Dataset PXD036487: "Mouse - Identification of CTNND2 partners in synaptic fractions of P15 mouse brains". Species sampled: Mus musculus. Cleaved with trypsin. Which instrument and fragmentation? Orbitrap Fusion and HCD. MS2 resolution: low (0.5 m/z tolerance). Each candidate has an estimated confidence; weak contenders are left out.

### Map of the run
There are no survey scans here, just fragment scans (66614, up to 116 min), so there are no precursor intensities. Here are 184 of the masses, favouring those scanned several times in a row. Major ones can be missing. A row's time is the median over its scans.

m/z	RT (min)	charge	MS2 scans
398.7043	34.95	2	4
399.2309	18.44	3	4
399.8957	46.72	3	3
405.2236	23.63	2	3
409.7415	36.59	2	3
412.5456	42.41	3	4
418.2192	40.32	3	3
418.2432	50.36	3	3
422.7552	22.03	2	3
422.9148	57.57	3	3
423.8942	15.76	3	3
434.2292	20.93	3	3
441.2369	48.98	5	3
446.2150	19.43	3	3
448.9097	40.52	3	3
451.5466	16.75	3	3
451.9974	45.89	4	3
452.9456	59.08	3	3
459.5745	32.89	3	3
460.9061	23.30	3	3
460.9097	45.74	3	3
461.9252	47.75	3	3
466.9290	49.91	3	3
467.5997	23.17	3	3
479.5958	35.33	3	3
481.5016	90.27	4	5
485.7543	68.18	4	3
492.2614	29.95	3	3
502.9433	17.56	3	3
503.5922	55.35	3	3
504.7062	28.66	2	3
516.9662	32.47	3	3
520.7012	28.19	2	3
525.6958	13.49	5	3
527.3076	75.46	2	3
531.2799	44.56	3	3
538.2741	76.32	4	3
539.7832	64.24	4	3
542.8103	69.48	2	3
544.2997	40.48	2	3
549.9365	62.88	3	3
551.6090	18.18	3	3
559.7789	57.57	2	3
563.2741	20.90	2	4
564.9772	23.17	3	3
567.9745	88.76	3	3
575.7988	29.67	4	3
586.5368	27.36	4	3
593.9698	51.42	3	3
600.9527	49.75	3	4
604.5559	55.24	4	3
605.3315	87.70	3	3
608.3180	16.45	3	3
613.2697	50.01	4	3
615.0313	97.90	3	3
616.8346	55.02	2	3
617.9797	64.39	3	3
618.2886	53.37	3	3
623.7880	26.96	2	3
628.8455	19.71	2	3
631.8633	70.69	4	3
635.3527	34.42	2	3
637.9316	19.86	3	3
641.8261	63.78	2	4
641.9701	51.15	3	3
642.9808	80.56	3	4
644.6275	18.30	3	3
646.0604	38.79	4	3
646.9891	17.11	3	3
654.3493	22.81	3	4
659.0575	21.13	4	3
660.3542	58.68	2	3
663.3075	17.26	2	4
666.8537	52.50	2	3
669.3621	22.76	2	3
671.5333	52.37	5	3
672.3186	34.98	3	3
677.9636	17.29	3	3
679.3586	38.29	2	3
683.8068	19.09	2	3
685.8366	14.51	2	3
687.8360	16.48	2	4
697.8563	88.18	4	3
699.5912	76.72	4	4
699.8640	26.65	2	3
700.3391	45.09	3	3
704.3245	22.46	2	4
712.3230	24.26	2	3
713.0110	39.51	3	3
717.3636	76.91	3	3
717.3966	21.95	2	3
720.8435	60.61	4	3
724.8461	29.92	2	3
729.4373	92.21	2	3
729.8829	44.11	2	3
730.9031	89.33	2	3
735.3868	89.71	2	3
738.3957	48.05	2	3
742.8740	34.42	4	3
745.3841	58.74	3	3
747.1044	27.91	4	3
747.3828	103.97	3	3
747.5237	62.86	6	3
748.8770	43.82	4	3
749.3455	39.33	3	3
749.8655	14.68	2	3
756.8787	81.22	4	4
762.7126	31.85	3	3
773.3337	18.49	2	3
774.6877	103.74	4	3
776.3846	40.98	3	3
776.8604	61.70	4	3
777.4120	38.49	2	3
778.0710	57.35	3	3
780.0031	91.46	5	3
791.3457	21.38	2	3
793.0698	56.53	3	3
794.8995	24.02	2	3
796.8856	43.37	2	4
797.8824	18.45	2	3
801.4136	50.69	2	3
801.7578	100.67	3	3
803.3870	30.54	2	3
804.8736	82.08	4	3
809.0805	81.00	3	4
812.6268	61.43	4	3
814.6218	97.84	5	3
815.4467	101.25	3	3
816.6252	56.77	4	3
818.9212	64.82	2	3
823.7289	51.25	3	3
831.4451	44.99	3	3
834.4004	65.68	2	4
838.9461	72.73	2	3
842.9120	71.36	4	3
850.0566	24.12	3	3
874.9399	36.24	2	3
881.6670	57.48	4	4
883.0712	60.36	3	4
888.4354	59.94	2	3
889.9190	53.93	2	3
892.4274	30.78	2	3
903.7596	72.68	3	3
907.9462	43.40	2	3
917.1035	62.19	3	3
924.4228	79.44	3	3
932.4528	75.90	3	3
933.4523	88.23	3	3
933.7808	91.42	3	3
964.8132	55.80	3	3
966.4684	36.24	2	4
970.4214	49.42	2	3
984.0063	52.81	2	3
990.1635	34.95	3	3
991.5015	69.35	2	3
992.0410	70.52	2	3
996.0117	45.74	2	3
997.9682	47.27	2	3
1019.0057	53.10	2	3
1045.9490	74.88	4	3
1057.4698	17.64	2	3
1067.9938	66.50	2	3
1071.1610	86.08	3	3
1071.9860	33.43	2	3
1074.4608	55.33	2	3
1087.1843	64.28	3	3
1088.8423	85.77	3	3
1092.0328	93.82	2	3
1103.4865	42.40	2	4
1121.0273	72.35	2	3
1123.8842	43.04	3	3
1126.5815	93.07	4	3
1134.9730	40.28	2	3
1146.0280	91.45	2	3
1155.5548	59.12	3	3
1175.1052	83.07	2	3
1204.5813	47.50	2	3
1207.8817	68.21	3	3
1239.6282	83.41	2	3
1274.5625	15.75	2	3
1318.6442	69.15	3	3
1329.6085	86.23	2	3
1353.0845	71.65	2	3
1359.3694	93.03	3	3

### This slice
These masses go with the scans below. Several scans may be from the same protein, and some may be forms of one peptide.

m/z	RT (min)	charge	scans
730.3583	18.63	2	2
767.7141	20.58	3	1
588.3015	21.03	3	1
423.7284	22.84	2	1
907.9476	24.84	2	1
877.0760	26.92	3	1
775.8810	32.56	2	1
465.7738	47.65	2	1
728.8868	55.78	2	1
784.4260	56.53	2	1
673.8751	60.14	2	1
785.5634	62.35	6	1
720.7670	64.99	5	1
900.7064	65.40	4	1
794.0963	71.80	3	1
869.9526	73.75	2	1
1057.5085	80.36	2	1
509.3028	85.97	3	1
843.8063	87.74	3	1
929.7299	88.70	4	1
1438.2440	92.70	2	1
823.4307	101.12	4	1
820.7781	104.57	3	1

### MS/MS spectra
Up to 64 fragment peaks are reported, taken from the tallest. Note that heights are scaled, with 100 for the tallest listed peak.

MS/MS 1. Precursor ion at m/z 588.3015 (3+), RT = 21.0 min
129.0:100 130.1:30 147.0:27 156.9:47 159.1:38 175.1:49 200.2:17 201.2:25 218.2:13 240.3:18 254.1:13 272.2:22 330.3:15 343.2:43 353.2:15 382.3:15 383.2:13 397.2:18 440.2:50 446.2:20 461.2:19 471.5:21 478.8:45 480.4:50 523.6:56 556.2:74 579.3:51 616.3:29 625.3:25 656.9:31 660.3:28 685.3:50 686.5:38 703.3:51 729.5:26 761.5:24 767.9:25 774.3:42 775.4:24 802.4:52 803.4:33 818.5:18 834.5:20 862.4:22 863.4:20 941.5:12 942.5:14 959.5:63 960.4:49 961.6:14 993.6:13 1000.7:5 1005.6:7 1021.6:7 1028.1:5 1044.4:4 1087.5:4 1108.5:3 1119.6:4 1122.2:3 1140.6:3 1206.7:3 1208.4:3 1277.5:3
Best hit: RSDSAVSVPTTQANATR selected as M+2 (99%)
Source protein: Adenomatous polyposis coli protein 2 (Apc2, Q9Z1K7)
Peak assignments: 175.1 y1+; 461.2 y4+; 660.3 y6+; 761.5 y7+; 862.4 y8+; 959.5 y9+; 480.4 y9++; 446.2 b4+; 616.3 b6+; 703.3 b7+; 802.4 b8+; 1000.7 b10+; 330.3 y3-NH3+; 941.5 y9-H2O+; 471.5 y9-H2O++; 685.3 b7-H2O+; 129.0 a1+; 803.4 b8+ isotope; 960.4 y9+ isotope

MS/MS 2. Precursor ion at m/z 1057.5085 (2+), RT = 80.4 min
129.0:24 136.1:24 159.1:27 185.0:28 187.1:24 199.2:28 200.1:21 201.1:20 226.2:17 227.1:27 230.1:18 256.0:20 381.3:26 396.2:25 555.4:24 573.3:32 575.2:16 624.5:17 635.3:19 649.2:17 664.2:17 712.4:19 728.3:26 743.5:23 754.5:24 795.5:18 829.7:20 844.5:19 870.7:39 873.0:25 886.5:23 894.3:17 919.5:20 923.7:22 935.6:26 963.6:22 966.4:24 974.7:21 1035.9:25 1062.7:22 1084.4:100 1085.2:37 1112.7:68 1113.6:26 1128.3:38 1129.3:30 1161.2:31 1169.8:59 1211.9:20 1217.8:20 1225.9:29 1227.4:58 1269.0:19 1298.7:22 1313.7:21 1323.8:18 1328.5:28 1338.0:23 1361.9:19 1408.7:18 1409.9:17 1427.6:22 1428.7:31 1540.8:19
Best hit: no peptide assigned

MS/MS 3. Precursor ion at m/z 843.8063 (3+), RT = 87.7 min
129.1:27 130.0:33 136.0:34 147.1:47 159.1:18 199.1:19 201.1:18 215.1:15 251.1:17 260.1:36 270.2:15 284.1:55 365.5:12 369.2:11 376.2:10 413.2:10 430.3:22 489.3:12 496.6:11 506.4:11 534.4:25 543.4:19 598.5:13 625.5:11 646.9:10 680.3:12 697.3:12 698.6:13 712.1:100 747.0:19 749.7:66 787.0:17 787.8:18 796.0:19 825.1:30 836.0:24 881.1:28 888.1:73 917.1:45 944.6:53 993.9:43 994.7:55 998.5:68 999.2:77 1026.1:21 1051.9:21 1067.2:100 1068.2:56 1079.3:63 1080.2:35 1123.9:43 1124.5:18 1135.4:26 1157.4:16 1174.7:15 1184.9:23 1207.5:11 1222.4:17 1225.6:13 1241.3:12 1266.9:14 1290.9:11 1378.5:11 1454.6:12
Best hit: GLILHYYSEREGLQDIVIGIIK (99%)
Source protein: Guanylate cyclase soluble subunit beta-1 (Gucy1b1, O54865)
Peak assignments: 147.1 y1+; 260.1 y2+; 430.3 y4+; 543.4 y5+; 917.1 y16++; 1067.2 y18++; 712.1 y18+++; 1123.9 y19++; 749.7 y19+++; 825.1 y21+++; 284.1 b3+; 534.4 b5+; 697.3 b6+; 888.1 b15++; 944.6 b16++; 993.9 b17++; 1079.3 b19++; 1135.4 b20++; 129.1 y1-H2O+; 413.2 y4-NH3+; 506.4 a5+; 998.5 y9+ or y17++; 136.0 immonium Y

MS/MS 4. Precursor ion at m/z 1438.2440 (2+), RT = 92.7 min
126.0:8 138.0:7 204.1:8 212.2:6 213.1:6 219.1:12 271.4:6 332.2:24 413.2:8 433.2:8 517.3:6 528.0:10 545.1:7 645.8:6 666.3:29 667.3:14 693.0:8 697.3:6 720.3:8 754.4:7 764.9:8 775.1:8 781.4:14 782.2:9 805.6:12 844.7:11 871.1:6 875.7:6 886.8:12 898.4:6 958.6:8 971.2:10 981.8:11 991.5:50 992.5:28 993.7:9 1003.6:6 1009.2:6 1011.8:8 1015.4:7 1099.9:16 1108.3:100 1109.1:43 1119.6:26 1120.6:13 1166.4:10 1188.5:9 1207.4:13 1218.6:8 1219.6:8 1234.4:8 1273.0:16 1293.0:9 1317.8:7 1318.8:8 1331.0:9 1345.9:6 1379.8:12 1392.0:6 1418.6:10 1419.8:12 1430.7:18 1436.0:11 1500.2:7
Best hit: FAILTDPNSNDGLVTVVKPIDFETNR (90%)
Source protein: Cadherin-2 (Cdh2, P15116)
Peak assignments: 666.3 y5+; 781.4 y6+; 991.5 y8+; 1119.6 y9+; 1218.6 y10+; 1317.8 y11+; 1418.6 y12+; 844.7 y15++; 1108.3 y20++; 219.1 b2+; 332.2 b3+; 1188.5 b11+; 667.3 y5+ isotope; 992.5 y8+ isotope; 1120.6 y9+ isotope

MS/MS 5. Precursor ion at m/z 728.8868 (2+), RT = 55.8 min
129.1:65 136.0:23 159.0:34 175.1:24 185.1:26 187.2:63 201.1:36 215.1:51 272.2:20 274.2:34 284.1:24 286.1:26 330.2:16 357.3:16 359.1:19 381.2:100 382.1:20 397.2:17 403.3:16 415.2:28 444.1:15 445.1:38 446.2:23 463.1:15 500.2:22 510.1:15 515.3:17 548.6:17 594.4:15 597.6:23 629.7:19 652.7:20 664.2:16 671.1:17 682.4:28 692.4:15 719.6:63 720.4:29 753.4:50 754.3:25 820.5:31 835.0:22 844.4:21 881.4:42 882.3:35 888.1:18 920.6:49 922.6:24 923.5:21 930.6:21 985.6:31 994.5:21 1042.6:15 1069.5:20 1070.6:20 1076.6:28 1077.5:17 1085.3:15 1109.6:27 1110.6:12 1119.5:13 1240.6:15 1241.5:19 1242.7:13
Best hit: TLAELYGAKEPPAP (99%)
Source protein: Cadherin-24 (Cdh24, Q6PFX6)
Peak assignments: 284.1 y3+; 381.2 y4+; 510.1 y5+; 1042.6 y10+; 215.1 b2+; 286.1 b3+; 415.2 b4+; 1076.6 b10+; 397.2 b4-H2O+; 500.2 a5+; 187.2 a2+ or y2+; 719.6 parent-H2O++; 136.0 immonium Y; 382.1 y4+ isotope; 1077.5 b10+ isotope

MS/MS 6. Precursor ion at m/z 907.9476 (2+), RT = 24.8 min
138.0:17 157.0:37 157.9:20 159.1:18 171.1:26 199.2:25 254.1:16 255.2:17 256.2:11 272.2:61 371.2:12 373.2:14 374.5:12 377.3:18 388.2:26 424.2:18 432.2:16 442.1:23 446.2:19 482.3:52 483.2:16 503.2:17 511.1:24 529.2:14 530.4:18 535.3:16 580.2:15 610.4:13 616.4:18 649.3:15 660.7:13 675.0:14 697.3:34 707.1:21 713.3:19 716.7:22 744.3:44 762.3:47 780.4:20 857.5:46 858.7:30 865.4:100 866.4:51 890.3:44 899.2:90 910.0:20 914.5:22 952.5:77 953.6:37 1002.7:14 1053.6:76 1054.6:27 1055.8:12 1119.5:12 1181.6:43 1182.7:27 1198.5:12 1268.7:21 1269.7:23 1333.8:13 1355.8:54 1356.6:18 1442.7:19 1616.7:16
Best hit: TPSSSSSQTSPASQPLPR (99%)
Source protein: Adenomatous polyposis coli protein 2 (Apc2, Q9Z1K7)
Peak assignments: 272.2 y2+; 482.3 y4+; 610.4 y5+; 697.3 y6+; 865.4 y8+; 952.5 y9+; 1053.6 y10+; 1181.6 y11+; 1268.7 y12+; 1355.8 y13+; 1442.7 y14+; 1616.7 y16+; 857.5 y17++; 199.2 b2+; 373.2 b4+; 762.3 b8+; 157.0 y1-H2O+; 254.1 y2-H2O+; 255.2 y2-NH3+; 442.1 b5-H2O+; 529.2 b6-H2O+; 616.4 b7-H2O+; 744.3 b8-H2O+; 171.1 a2+; 432.2 a5+; 899.2 parent-H2O++; 483.2 y4+ isotope; 866.4 y8+ isotope; 953.6 y9+ isotope; 1054.6 y10+ isotope; 1182.7 y11+ isotope; 1356.6 y13+ isotope

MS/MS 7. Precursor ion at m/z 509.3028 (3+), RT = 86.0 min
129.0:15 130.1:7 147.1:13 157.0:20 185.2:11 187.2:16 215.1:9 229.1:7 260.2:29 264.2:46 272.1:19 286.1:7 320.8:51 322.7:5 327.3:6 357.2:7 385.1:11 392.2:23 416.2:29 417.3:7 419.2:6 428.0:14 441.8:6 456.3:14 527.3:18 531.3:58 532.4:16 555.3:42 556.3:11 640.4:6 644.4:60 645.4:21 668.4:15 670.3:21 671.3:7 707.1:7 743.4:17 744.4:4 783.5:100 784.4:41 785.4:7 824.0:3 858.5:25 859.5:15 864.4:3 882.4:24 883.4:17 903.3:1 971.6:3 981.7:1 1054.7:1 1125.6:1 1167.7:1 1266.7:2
Best hit: LGREVLDVLDGVLK (99%)
Source protein: Small ribosomal subunit protein mS27 (Mrps27, Q8BK72)
Peak assignments: 147.1 y1+; 260.2 y2+; 416.2 y4+; 531.3 y5+; 644.4 y6+; 322.7 y6++; 743.4 y7+; 858.5 y8+; 971.6 y9+; 707.1 y13++; 327.3 b3+; 456.3 b4+; 229.1 b4++; 555.3 b5+; 668.4 b6+; 783.5 b7+; 392.2 b7++; 882.4 b8+; 441.8 b8++; 1167.7 b11+; 1266.7 b12+; 129.0 y1-H2O+; 864.4 b8-H2O+; 640.4 a6+; 417.3 y4+ isotope; 532.4 y5+ isotope; 556.3 b5+ isotope; 645.4 y6+ isotope; 744.4 y7+ isotope; 784.4 b7+ isotope; 859.5 y8+ isotope; 883.4 b8+ isotope

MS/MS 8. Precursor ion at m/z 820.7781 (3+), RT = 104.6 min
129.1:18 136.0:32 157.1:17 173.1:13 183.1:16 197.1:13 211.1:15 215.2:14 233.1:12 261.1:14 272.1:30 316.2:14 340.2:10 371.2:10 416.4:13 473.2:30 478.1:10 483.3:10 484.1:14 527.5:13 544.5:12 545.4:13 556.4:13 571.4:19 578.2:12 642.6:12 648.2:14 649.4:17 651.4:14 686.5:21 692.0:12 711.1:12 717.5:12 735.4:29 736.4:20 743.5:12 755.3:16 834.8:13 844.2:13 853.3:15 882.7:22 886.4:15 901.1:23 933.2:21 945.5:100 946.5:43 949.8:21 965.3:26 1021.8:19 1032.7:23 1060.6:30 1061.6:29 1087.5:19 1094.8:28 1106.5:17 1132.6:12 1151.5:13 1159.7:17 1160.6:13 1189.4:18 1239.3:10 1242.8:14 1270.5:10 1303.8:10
Best hit: KELLASLTQCLTVDPLSTSVWR (99%)
Source protein: Transmembrane protein 214 (Tmem214, Q8BM55)
Peak assignments: 648.2 y5+; 735.4 y6+; 945.5 y8+; 1060.6 y9+; 1159.7 y10+; 371.2 b3+; 1087.5 b10+; 544.5 b10++; 651.4 b12++; 157.1 y1-H2O+; 692.0 b13-H2O++; 642.6 b6+ or b12-H2O++; 946.5 y8+ isotope; 1160.6 y10+ isotope

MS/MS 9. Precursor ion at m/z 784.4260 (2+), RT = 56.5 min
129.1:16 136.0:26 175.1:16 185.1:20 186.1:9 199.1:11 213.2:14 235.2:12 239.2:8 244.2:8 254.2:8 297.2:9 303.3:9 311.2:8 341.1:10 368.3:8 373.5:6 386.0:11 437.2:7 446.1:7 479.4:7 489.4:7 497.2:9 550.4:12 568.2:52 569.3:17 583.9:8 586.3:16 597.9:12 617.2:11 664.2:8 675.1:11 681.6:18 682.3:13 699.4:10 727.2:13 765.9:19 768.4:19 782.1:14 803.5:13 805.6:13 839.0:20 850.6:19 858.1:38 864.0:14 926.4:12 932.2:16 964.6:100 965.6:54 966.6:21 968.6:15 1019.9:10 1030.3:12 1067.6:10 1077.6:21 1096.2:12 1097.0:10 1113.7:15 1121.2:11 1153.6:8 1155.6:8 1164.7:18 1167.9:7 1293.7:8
Best hit: ASGSTSLPVSIPAPQR (99%)
Source protein: Adenomatous polyposis coli protein 2 (Apc2, Q9Z1K7)
Peak assignments: 175.1 y1+; 568.2 y5+; 768.4 y7+; 964.6 y9+; 1077.6 y10+; 1164.7 y11+; 550.4 y5-H2O+; 586.3 b7-H2O+; 303.3 y2+ or b4+; 569.3 y5+ isotope; 965.6 y9+ isotope

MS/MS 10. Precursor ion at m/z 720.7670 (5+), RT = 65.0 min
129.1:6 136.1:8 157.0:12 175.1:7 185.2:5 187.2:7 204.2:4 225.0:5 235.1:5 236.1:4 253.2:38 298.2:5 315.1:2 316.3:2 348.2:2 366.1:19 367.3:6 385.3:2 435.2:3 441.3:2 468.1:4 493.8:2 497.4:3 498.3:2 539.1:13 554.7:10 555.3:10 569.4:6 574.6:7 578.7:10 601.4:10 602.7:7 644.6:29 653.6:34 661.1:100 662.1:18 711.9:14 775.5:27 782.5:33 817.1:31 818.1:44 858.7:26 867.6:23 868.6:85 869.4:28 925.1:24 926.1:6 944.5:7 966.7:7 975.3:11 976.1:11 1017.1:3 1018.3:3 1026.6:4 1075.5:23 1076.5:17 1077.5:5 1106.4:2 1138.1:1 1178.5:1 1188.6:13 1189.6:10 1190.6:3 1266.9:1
Best hit: IIRQEEGLHAGTMLTTLTAQDPDRYMQQNIR (99%)
Source protein: Cadherin-2 (Cdh2, P15116)
Peak assignments: 175.1 y1+; 554.7 y8++; 661.1 y10++; 782.5 y12++; 818.1 y13++; 868.6 y14++; 925.1 y15++; 539.1 b9++; 574.6 b10++; 653.6 b12++; 775.5 b14++; 157.0 y1-H2O+; 1017.1 y17-H2O++; 817.1 b15-H2O++; 867.6 b16-H2O++; 975.3 y16++ or b18-NH3++; 136.1 immonium Y

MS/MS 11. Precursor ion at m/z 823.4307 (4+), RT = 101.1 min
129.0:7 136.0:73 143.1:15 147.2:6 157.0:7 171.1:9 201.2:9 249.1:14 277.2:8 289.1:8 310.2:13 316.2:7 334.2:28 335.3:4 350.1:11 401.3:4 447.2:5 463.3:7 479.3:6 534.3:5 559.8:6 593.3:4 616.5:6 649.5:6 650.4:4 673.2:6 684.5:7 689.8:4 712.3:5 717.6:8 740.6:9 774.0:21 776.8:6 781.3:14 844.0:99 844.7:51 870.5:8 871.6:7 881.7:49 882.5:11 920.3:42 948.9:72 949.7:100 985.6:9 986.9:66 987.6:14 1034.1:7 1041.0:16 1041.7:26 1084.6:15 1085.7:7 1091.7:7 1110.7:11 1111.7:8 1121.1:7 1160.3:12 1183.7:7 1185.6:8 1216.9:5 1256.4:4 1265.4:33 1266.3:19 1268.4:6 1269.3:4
Best hit: GLYLSDIPLHDATRDLVLLGEQFREEYK (99%)
Source protein: Guanylate cyclase soluble subunit beta-1 (Gucy1b1, O54865)
Peak assignments: 147.2 y1+; 310.2 y2+; 1185.6 y9+; 593.3 y9++; 1034.1 y17++; 1160.3 y19++; 774.0 y19+++; 1216.9 y20++; 1265.4 y21++; 844.0 y21+++; 881.7 y22+++; 920.3 y23+++; 948.9 y24+++; 986.9 y25+++; 1041.0 y26+++; 171.1 b2+; 334.2 b3+; 447.2 b4+; 534.3 b5+; 129.0 y1-H2O+; 316.2 b3-H2O+; 143.1 a2+; 136.0 immonium Y

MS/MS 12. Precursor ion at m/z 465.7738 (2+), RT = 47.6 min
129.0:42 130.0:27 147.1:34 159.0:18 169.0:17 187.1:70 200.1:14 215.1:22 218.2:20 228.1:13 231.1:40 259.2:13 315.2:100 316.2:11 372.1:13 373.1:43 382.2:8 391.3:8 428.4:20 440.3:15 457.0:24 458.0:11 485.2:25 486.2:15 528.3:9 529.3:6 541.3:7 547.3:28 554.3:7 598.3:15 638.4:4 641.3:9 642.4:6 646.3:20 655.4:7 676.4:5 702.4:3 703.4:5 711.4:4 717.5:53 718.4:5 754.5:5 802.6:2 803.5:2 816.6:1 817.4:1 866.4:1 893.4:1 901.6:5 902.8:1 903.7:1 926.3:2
Best hit: QFNLIPAK (99%)
Source protein: Calmodulin-regulated spectrin-associated protein 1 (Camsap1, A2AHC3)
Peak assignments: 147.1 y1+; 218.2 y2+; 315.2 y3+; 428.4 y4+; 215.1 y4++; 541.3 y5+; 655.4 y6+; 129.0 y1-H2O+; 200.1 y2-H2O+; 638.4 y6-NH3+; 259.2 b2-NH3+; 372.1 b3-H2O+; 373.1 b3-NH3+; 485.2 b4-H2O+; 598.3 b5-H2O+; 457.0 parent-H2O++

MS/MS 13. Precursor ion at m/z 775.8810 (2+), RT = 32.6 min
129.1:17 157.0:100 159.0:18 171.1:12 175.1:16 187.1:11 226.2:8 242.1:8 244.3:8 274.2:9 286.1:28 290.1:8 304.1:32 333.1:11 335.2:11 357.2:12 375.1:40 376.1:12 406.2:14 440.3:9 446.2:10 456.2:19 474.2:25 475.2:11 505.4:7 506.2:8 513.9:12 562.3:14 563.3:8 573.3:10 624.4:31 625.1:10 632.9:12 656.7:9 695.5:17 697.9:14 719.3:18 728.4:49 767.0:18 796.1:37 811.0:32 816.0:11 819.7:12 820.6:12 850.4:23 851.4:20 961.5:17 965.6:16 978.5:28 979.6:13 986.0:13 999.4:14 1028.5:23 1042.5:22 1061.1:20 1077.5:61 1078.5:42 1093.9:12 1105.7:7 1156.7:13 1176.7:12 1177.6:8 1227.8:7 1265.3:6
Best hit: TSDAVVQTEDVATSK (99%)
Source protein: Adenomatous polyposis coli protein 2 (Apc2, Q9Z1K7)
Peak assignments: 335.2 y3+; 406.2 y4+; 505.4 y5+; 850.4 y8+; 978.5 y9+; 1077.5 y10+; 1176.7 y11+; 624.4 y12++; 304.1 b3+; 375.1 b4+; 474.2 b5+; 573.3 b6+; 129.1 y1-H2O+; 171.1 b2-H2O+; 286.1 b3-H2O+; 357.2 b4-H2O+; 456.2 b5-H2O+; 1028.5 b10-H2O+; 446.2 a5+; 767.0 parent-H2O++; 376.1 b4+ isotope; 475.2 b5+ isotope; 979.6 y9+ isotope; 1078.5 y10+ isotope; 1177.6 y11+ isotope

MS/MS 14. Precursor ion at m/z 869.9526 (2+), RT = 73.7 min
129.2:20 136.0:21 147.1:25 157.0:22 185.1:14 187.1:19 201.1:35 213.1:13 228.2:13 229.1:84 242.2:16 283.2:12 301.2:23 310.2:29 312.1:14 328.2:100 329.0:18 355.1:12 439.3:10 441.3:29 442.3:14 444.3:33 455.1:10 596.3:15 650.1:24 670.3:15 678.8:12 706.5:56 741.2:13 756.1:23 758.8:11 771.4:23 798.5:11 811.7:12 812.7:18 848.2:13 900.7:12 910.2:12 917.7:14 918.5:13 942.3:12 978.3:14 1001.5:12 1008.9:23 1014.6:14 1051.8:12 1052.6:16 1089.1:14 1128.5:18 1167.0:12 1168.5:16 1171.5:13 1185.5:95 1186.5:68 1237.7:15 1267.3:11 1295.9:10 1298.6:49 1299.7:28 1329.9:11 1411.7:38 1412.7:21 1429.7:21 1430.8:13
Best hit: DLVLLGEQFREEYK (99%)
Source protein: Guanylate cyclase soluble subunit beta-1 (Gucy1b1, O54865)
Peak assignments: 147.1 y1+; 439.3 y3+; 1128.5 y8+; 1185.5 y9+; 1298.6 y10+; 1411.7 y11+; 706.5 y11++; 756.1 y12++; 812.7 y13++; 229.1 b2+; 328.2 b3+; 441.3 b4+; 1171.5 b10+; 1429.7 b12+; 129.2 y1-H2O+; 1168.5 y9-NH3+; 201.1 a2+; 310.2 y2+ or b3-H2O+; 136.0 immonium Y; 1186.5 y9+ isotope; 1299.7 y10+ isotope; 1430.8 b12+ isotope

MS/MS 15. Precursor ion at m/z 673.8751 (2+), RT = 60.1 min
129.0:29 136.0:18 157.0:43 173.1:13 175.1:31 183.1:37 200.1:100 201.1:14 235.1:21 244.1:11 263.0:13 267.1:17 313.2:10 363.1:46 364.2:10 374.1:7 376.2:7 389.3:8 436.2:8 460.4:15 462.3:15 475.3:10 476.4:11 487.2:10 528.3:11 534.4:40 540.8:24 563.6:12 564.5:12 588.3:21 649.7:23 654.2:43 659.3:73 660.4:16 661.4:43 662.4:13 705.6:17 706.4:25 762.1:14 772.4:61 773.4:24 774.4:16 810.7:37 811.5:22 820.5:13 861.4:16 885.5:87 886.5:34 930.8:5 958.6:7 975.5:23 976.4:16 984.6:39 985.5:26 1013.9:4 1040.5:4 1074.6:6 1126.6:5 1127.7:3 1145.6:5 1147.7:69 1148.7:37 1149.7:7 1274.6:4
Best hit: AQYVLLAQAVDR (99%)
Source protein: Cadherin-24 (Cdh24, Q6PFX6)
Peak assignments: 175.1 y1+; 389.3 y3+; 460.4 y4+; 588.3 y5+; 659.3 y6+; 772.4 y7+; 885.5 y8+; 984.6 y9+; 1147.7 y10+; 200.1 b2+; 363.1 b3+; 462.3 b4+; 958.6 b9+; 183.1 b2-NH3+; 1040.5 b10-NH3+; 136.0 immonium Y; 364.2 b3+ isotope; 660.4 y6+ isotope; 773.4 y7+ isotope; 886.5 y8+ isotope; 985.5 y9+ isotope; 1148.7 y10+ isotope

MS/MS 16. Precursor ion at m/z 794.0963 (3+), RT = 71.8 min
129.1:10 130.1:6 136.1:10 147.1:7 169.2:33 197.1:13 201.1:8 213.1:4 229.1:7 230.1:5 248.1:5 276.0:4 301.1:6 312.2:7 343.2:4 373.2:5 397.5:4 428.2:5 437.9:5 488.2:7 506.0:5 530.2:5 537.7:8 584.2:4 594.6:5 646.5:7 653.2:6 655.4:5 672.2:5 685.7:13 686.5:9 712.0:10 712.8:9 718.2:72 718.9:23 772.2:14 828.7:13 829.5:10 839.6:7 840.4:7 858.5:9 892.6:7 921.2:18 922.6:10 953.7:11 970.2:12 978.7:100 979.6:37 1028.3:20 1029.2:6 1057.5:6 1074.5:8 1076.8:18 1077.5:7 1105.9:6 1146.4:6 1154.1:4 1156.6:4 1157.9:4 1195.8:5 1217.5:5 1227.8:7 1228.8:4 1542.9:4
Best hit: IDPVN(+0.98)GQITTIAVLDRESPNVK (85%)
Source protein: Cadherin-2 (Cdh2, P15116)
Peak assignments: 147.1 y1+; 1057.5 y9+; 1156.6 y10+; 1227.8 y11+; 1542.9 y14+; 772.2 y14++; 828.7 y15++; 892.6 y16++; 921.2 y17++; 978.7 y18++; 1028.3 y19++; 685.7 y19+++; 1076.8 y20++; 718.2 y20+++; 718.9 b14++; 129.1 y1-H2O+; 343.2 y3-NH3+; 655.4 y6-H2O+; 922.6 b9-NH3+; 953.7 b18-H2O++; 201.1 a2+; 1228.8 y11+ isotope

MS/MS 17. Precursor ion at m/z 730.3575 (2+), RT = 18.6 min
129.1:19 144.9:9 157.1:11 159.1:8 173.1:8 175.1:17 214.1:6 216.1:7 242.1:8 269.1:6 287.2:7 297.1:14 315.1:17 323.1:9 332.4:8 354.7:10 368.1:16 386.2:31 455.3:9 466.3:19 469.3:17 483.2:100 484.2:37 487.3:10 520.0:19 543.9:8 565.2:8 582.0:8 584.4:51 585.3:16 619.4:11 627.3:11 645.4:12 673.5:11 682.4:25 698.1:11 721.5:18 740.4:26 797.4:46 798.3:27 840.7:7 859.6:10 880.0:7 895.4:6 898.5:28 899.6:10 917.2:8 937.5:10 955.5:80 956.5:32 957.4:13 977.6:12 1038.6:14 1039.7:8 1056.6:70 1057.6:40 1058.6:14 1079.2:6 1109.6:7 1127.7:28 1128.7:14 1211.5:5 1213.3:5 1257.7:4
Best hit: GSSTATGTGGVTPPGGR (99%)
Source protein: Multiple C2 and transmembrane domain-containing protein 1 (Mctp1, E9PV86)
Peak assignments: 175.1 y1+; 483.2 y5+; 584.4 y6+; 740.4 y8+; 797.4 y9+; 898.5 y10+; 955.5 y11+; 1056.6 y12+; 1127.7 y13+; 977.6 b12+; 157.1 y1-H2O+; 466.3 y5-NH3+; 937.5 y11-H2O+; 469.3 y11-H2O++; 1038.6 y12-H2O+; 520.0 y12-H2O++; 1109.6 y13-H2O+; 315.1 b4-H2O+; 487.3 b6-H2O+; 1257.7 a16+; 386.2 y4+ or b5-H2O+; 721.5 parent-H2O++; 484.2 y5+ isotope; 585.3 y6+ isotope; 798.3 y9+ isotope; 899.6 y10+ isotope; 956.5 y11+ isotope; 1039.7 y12-H2O+ isotope; 1057.6 y12+ isotope; 1128.7 y13+ isotope

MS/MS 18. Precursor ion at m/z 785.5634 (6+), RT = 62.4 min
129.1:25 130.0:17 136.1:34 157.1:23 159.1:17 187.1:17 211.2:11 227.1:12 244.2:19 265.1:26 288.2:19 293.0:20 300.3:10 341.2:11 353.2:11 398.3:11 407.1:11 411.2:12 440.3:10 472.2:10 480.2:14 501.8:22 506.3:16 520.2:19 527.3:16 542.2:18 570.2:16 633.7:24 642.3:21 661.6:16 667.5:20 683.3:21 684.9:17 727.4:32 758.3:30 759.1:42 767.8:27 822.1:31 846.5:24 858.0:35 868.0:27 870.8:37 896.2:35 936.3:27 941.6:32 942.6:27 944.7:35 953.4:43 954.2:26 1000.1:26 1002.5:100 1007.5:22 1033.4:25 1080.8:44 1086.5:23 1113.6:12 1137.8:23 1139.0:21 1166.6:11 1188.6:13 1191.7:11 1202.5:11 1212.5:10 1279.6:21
Best hit: unidentified

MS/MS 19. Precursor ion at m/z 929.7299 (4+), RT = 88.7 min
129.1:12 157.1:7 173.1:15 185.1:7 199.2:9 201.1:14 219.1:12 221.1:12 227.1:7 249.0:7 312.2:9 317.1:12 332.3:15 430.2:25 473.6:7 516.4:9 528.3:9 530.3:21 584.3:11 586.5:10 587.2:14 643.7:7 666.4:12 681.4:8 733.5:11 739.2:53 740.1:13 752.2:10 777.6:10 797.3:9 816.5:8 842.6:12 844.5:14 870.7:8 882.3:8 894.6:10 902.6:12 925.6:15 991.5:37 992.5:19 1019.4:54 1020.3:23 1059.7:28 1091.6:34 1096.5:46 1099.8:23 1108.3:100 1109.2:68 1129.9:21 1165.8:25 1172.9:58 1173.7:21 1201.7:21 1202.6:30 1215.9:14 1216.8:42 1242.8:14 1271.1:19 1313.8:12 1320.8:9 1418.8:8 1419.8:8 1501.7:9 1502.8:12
Relative to scan 4, the neutral mass is about 840.42 Da heavier. Recurring here: that scan's y5+, y8+, y12+, y15++ and y20++.
Best hit: ISGGDPTGRFAILTDPNSNDGLVTVVKPIDFETNR (90%)
Source protein: Cadherin-2 (Cdh2, P15116)
Peak assignments: 666.4 y5+; 894.6 y7+; 991.5 y8+; 1418.8 y12+; 844.5 y15++; 1108.3 y20++; 739.2 y20+++; 1165.8 y21++; 777.6 y21+++; 1096.5 y30+++; 201.1 b2+; 430.2 b5+; 530.3 b11++; 587.2 b12++; 643.7 b13++; 1501.7 b15+; 157.1 y1-H2O+; 173.1 a2+; 1059.7 b11+ or y19++; 1172.9 y33+++ or b12+; 1201.7 y10-NH3+ or y34+++; 925.6 parent-H2O++++; 992.5 y8+ isotope; 1419.8 y12+ isotope

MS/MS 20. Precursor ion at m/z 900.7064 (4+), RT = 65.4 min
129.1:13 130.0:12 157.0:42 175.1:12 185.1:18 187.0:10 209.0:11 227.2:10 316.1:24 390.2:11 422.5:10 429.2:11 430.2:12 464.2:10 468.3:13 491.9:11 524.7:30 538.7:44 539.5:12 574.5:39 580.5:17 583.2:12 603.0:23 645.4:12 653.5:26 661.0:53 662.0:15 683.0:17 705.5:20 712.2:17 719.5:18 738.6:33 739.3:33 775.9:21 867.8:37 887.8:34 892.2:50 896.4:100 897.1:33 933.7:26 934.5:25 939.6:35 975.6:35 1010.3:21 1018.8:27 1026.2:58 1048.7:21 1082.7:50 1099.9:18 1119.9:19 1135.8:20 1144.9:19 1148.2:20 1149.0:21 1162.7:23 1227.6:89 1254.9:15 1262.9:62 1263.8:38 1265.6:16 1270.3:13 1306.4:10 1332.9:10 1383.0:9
Same neutral mass as scan 10, in a different charge state and at about the same time. Recurring here: scan 10's b9++, b10++, b12++, y1+ and y10++.
Best hit: IIRQEEGLHAGTMLTTLTAQDPDRYMQQNIR (90%)
Source protein: Cadherin-2 (Cdh2, P15116)
Peak assignments: 175.1 y1+; 661.0 y10++; 975.6 y16++; 1026.2 y17++; 1082.7 y18++; 1148.2 y19++; 1262.9 y22++; 887.8 y23+++; 227.2 b2+; 939.6 b8+; 538.7 b9++; 574.5 b10++; 603.0 b11++; 653.5 b12++; 1010.3 b19-H2O++; 896.4 parent-H2O++++

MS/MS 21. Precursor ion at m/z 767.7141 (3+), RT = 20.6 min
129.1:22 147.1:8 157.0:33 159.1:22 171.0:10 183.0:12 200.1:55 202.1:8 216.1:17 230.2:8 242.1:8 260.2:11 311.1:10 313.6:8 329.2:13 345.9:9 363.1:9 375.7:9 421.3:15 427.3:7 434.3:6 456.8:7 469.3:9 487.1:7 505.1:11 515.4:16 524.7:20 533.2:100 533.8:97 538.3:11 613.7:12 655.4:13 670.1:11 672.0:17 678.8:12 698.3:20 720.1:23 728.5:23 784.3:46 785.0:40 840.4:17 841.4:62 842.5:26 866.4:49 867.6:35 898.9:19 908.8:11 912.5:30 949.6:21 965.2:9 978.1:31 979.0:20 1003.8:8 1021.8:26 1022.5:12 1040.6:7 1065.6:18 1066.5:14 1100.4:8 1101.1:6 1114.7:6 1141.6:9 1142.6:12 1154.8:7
Best hit: TGTSGTTQPETVTKAPSPEQQR (99%)
Source protein: Adenomatous polyposis coli protein 2 (Apc2, Q9Z1K7)
Peak assignments: 216.1 y3++; 841.4 y7+; 421.3 y7++; 912.5 y8+; 456.8 y8++; 1040.6 y9+; 1141.6 y10+; 784.3 y14++; 898.9 y16++; 949.6 y17++; 978.1 y18++; 1021.8 y19++; 1100.4 y21++; 159.1 b2+; 260.2 b3+; 505.1 b6+; 157.0 y1-H2O+; 1022.5 y9-H2O+; 242.1 b3-H2O+; 487.1 b6-H2O+; 329.2 b4-H2O+ or y5++; 842.5 y7+ isotope

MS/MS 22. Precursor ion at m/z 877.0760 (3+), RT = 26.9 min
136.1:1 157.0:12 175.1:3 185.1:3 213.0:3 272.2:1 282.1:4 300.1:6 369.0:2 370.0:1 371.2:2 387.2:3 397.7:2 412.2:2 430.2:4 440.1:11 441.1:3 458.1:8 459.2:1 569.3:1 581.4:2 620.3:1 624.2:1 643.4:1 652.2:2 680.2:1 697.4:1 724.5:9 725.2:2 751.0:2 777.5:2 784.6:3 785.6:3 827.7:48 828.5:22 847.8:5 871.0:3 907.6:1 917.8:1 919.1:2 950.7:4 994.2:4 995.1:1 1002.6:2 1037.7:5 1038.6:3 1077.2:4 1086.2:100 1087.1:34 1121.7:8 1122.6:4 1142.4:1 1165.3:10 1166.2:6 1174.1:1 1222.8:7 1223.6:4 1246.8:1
Best hit: SPDSAPSSSSASSSLSSSPQPPPRGDR selected as M+1 (90%)
Source protein: Multiple C2 and transmembrane domain-containing protein 1 (Mctp1, E9PV86)
Peak assignments: 175.1 y1+; 397.7 y7++; 784.6 y15++; 827.7 y16++; 950.7 y19++; 994.2 y20++; 1037.7 y21++; 1086.2 y22++; 724.5 y22+++; 1121.7 y23++; 1165.3 y24++; 1222.8 y25++; 847.8 y26+++; 185.1 b2+; 300.1 b3+; 387.2 b4+; 458.1 b5+; 282.1 b3-H2O+; 369.0 b4-H2O+; 440.1 b5-H2O+; 430.2 a5+; 157.0 a2+ or y1-H2O+; 871.0 parent-H2O+++; 441.1 b5-H2O+ isotope; 459.2 b5+ isotope

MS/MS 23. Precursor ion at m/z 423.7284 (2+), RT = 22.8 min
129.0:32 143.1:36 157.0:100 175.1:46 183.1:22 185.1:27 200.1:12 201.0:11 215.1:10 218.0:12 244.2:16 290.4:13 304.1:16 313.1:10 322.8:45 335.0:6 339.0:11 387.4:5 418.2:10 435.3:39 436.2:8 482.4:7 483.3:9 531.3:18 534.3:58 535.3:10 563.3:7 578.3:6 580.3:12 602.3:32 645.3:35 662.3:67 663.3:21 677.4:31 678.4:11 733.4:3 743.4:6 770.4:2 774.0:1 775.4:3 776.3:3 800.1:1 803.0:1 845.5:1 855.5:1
Best hit: ALQVMER (95%)
Source protein: Small ribosomal subunit protein mS27 (Mrps27, Q8BK72)
Peak assignments: 175.1 y1+; 304.1 y2+; 435.3 y3+; 534.3 y4+; 662.3 y5+; 775.4 y6+; 185.1 b2+; 313.1 b3+; 418.2 y3-NH3+; 645.3 y5-NH3+; 157.0 a2+ or y1-H2O+; 436.2 y3+ isotope; 535.3 y4+ isotope; 663.3 y5+ isotope

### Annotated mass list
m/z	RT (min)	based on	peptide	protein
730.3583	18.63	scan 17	GSSTATGTGGVTPPGGR	Mctp1
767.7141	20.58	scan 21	TGTSGTTQPETVTKAPSPEQQR	Apc2
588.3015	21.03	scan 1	RSDSAVSVPTTQANATR selected as M+2	Apc2
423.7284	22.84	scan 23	ALQVMER	Mrps27
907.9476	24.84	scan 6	TPSSSSSQTSPASQPLPR	Apc2
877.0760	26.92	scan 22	SPDSAPSSSSASSSLSSSPQPPPRGDR selected as M+1	Mctp1
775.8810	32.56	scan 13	TSDAVVQTEDVATSK	Apc2
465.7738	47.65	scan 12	QFNLIPAK	Camsap1
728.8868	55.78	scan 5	TLAELYGAKEPPAP	Cdh24
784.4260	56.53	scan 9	ASGSTSLPVSIPAPQR	Apc2
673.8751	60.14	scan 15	AQYVLLAQAVDR	Cdh24
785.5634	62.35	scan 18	unknown	-
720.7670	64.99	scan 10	IIRQEEGLHAGTMLTTLTAQDPDRYMQQNIR	Cdh2
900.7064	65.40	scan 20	IIRQEEGLHAGTMLTTLTAQDPDRYMQQNIR	Cdh2
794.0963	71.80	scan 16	IDPVN(+0.98)GQITTIAVLDRESPNVK	Cdh2
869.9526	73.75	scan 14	DLVLLGEQFREEYK	Gucy1b1
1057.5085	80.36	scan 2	unknown	-
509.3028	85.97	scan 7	LGREVLDVLDGVLK	Mrps27
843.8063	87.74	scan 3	GLILHYYSEREGLQDIVIGIIK	Gucy1b1
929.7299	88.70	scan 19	ISGGDPTGRFAILTDPNSNDGLVTVVKPIDFETNR	Cdh2
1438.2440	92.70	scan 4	FAILTDPNSNDGLVTVVKPIDFETNR	Cdh2
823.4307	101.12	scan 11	GLYLSDIPLHDATRDLVLLGEQFREEYK	Gucy1b1
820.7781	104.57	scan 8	KELLASLTQCLTVDPLSTSVWR	Tmem214

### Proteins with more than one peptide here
- Scans 1, 6, 9, 13 and 21: 5 peptides of Adenomatous polyposis coli protein 2 (Apc2, Q9Z1K7). These scans cover residues 1106-1121, 1789-1810, 1842-1859, 2080-2096 and 2156-2170 of its 2274 residues.
- Scans 3, 11 and 14: 3 peptides of Guanylate cyclase soluble subunit beta-1 (Gucy1b1, O54865). These scans cover residues 130-151 and 337-364 of its 620 residues.
- Scans 4, 10, 16, 19 and 20: 4 peptides of Cadherin-2 (Cdh2, P15116). These scans cover residues 422-456, 503-533 and 546-567 of its 906 residues.
- Scans 5 and 15: 2 peptides of Cadherin-24 (Cdh24, Q6PFX6). These scans cover residues 113-124 and 768-781 of its 781 residues.
- Scans 7 and 23: 2 peptides of Small ribosomal subunit protein mS27 (Mrps27, Q8BK72). These scans cover residues 259-265 and 275-288 of its 415 residues.
- Scans 17 and 22: 2 peptides of Multiple C2 and transmembrane domain-containing protein 1 (Mctp1, E9PV86). These scans cover residues 134-177 of its 951 residues.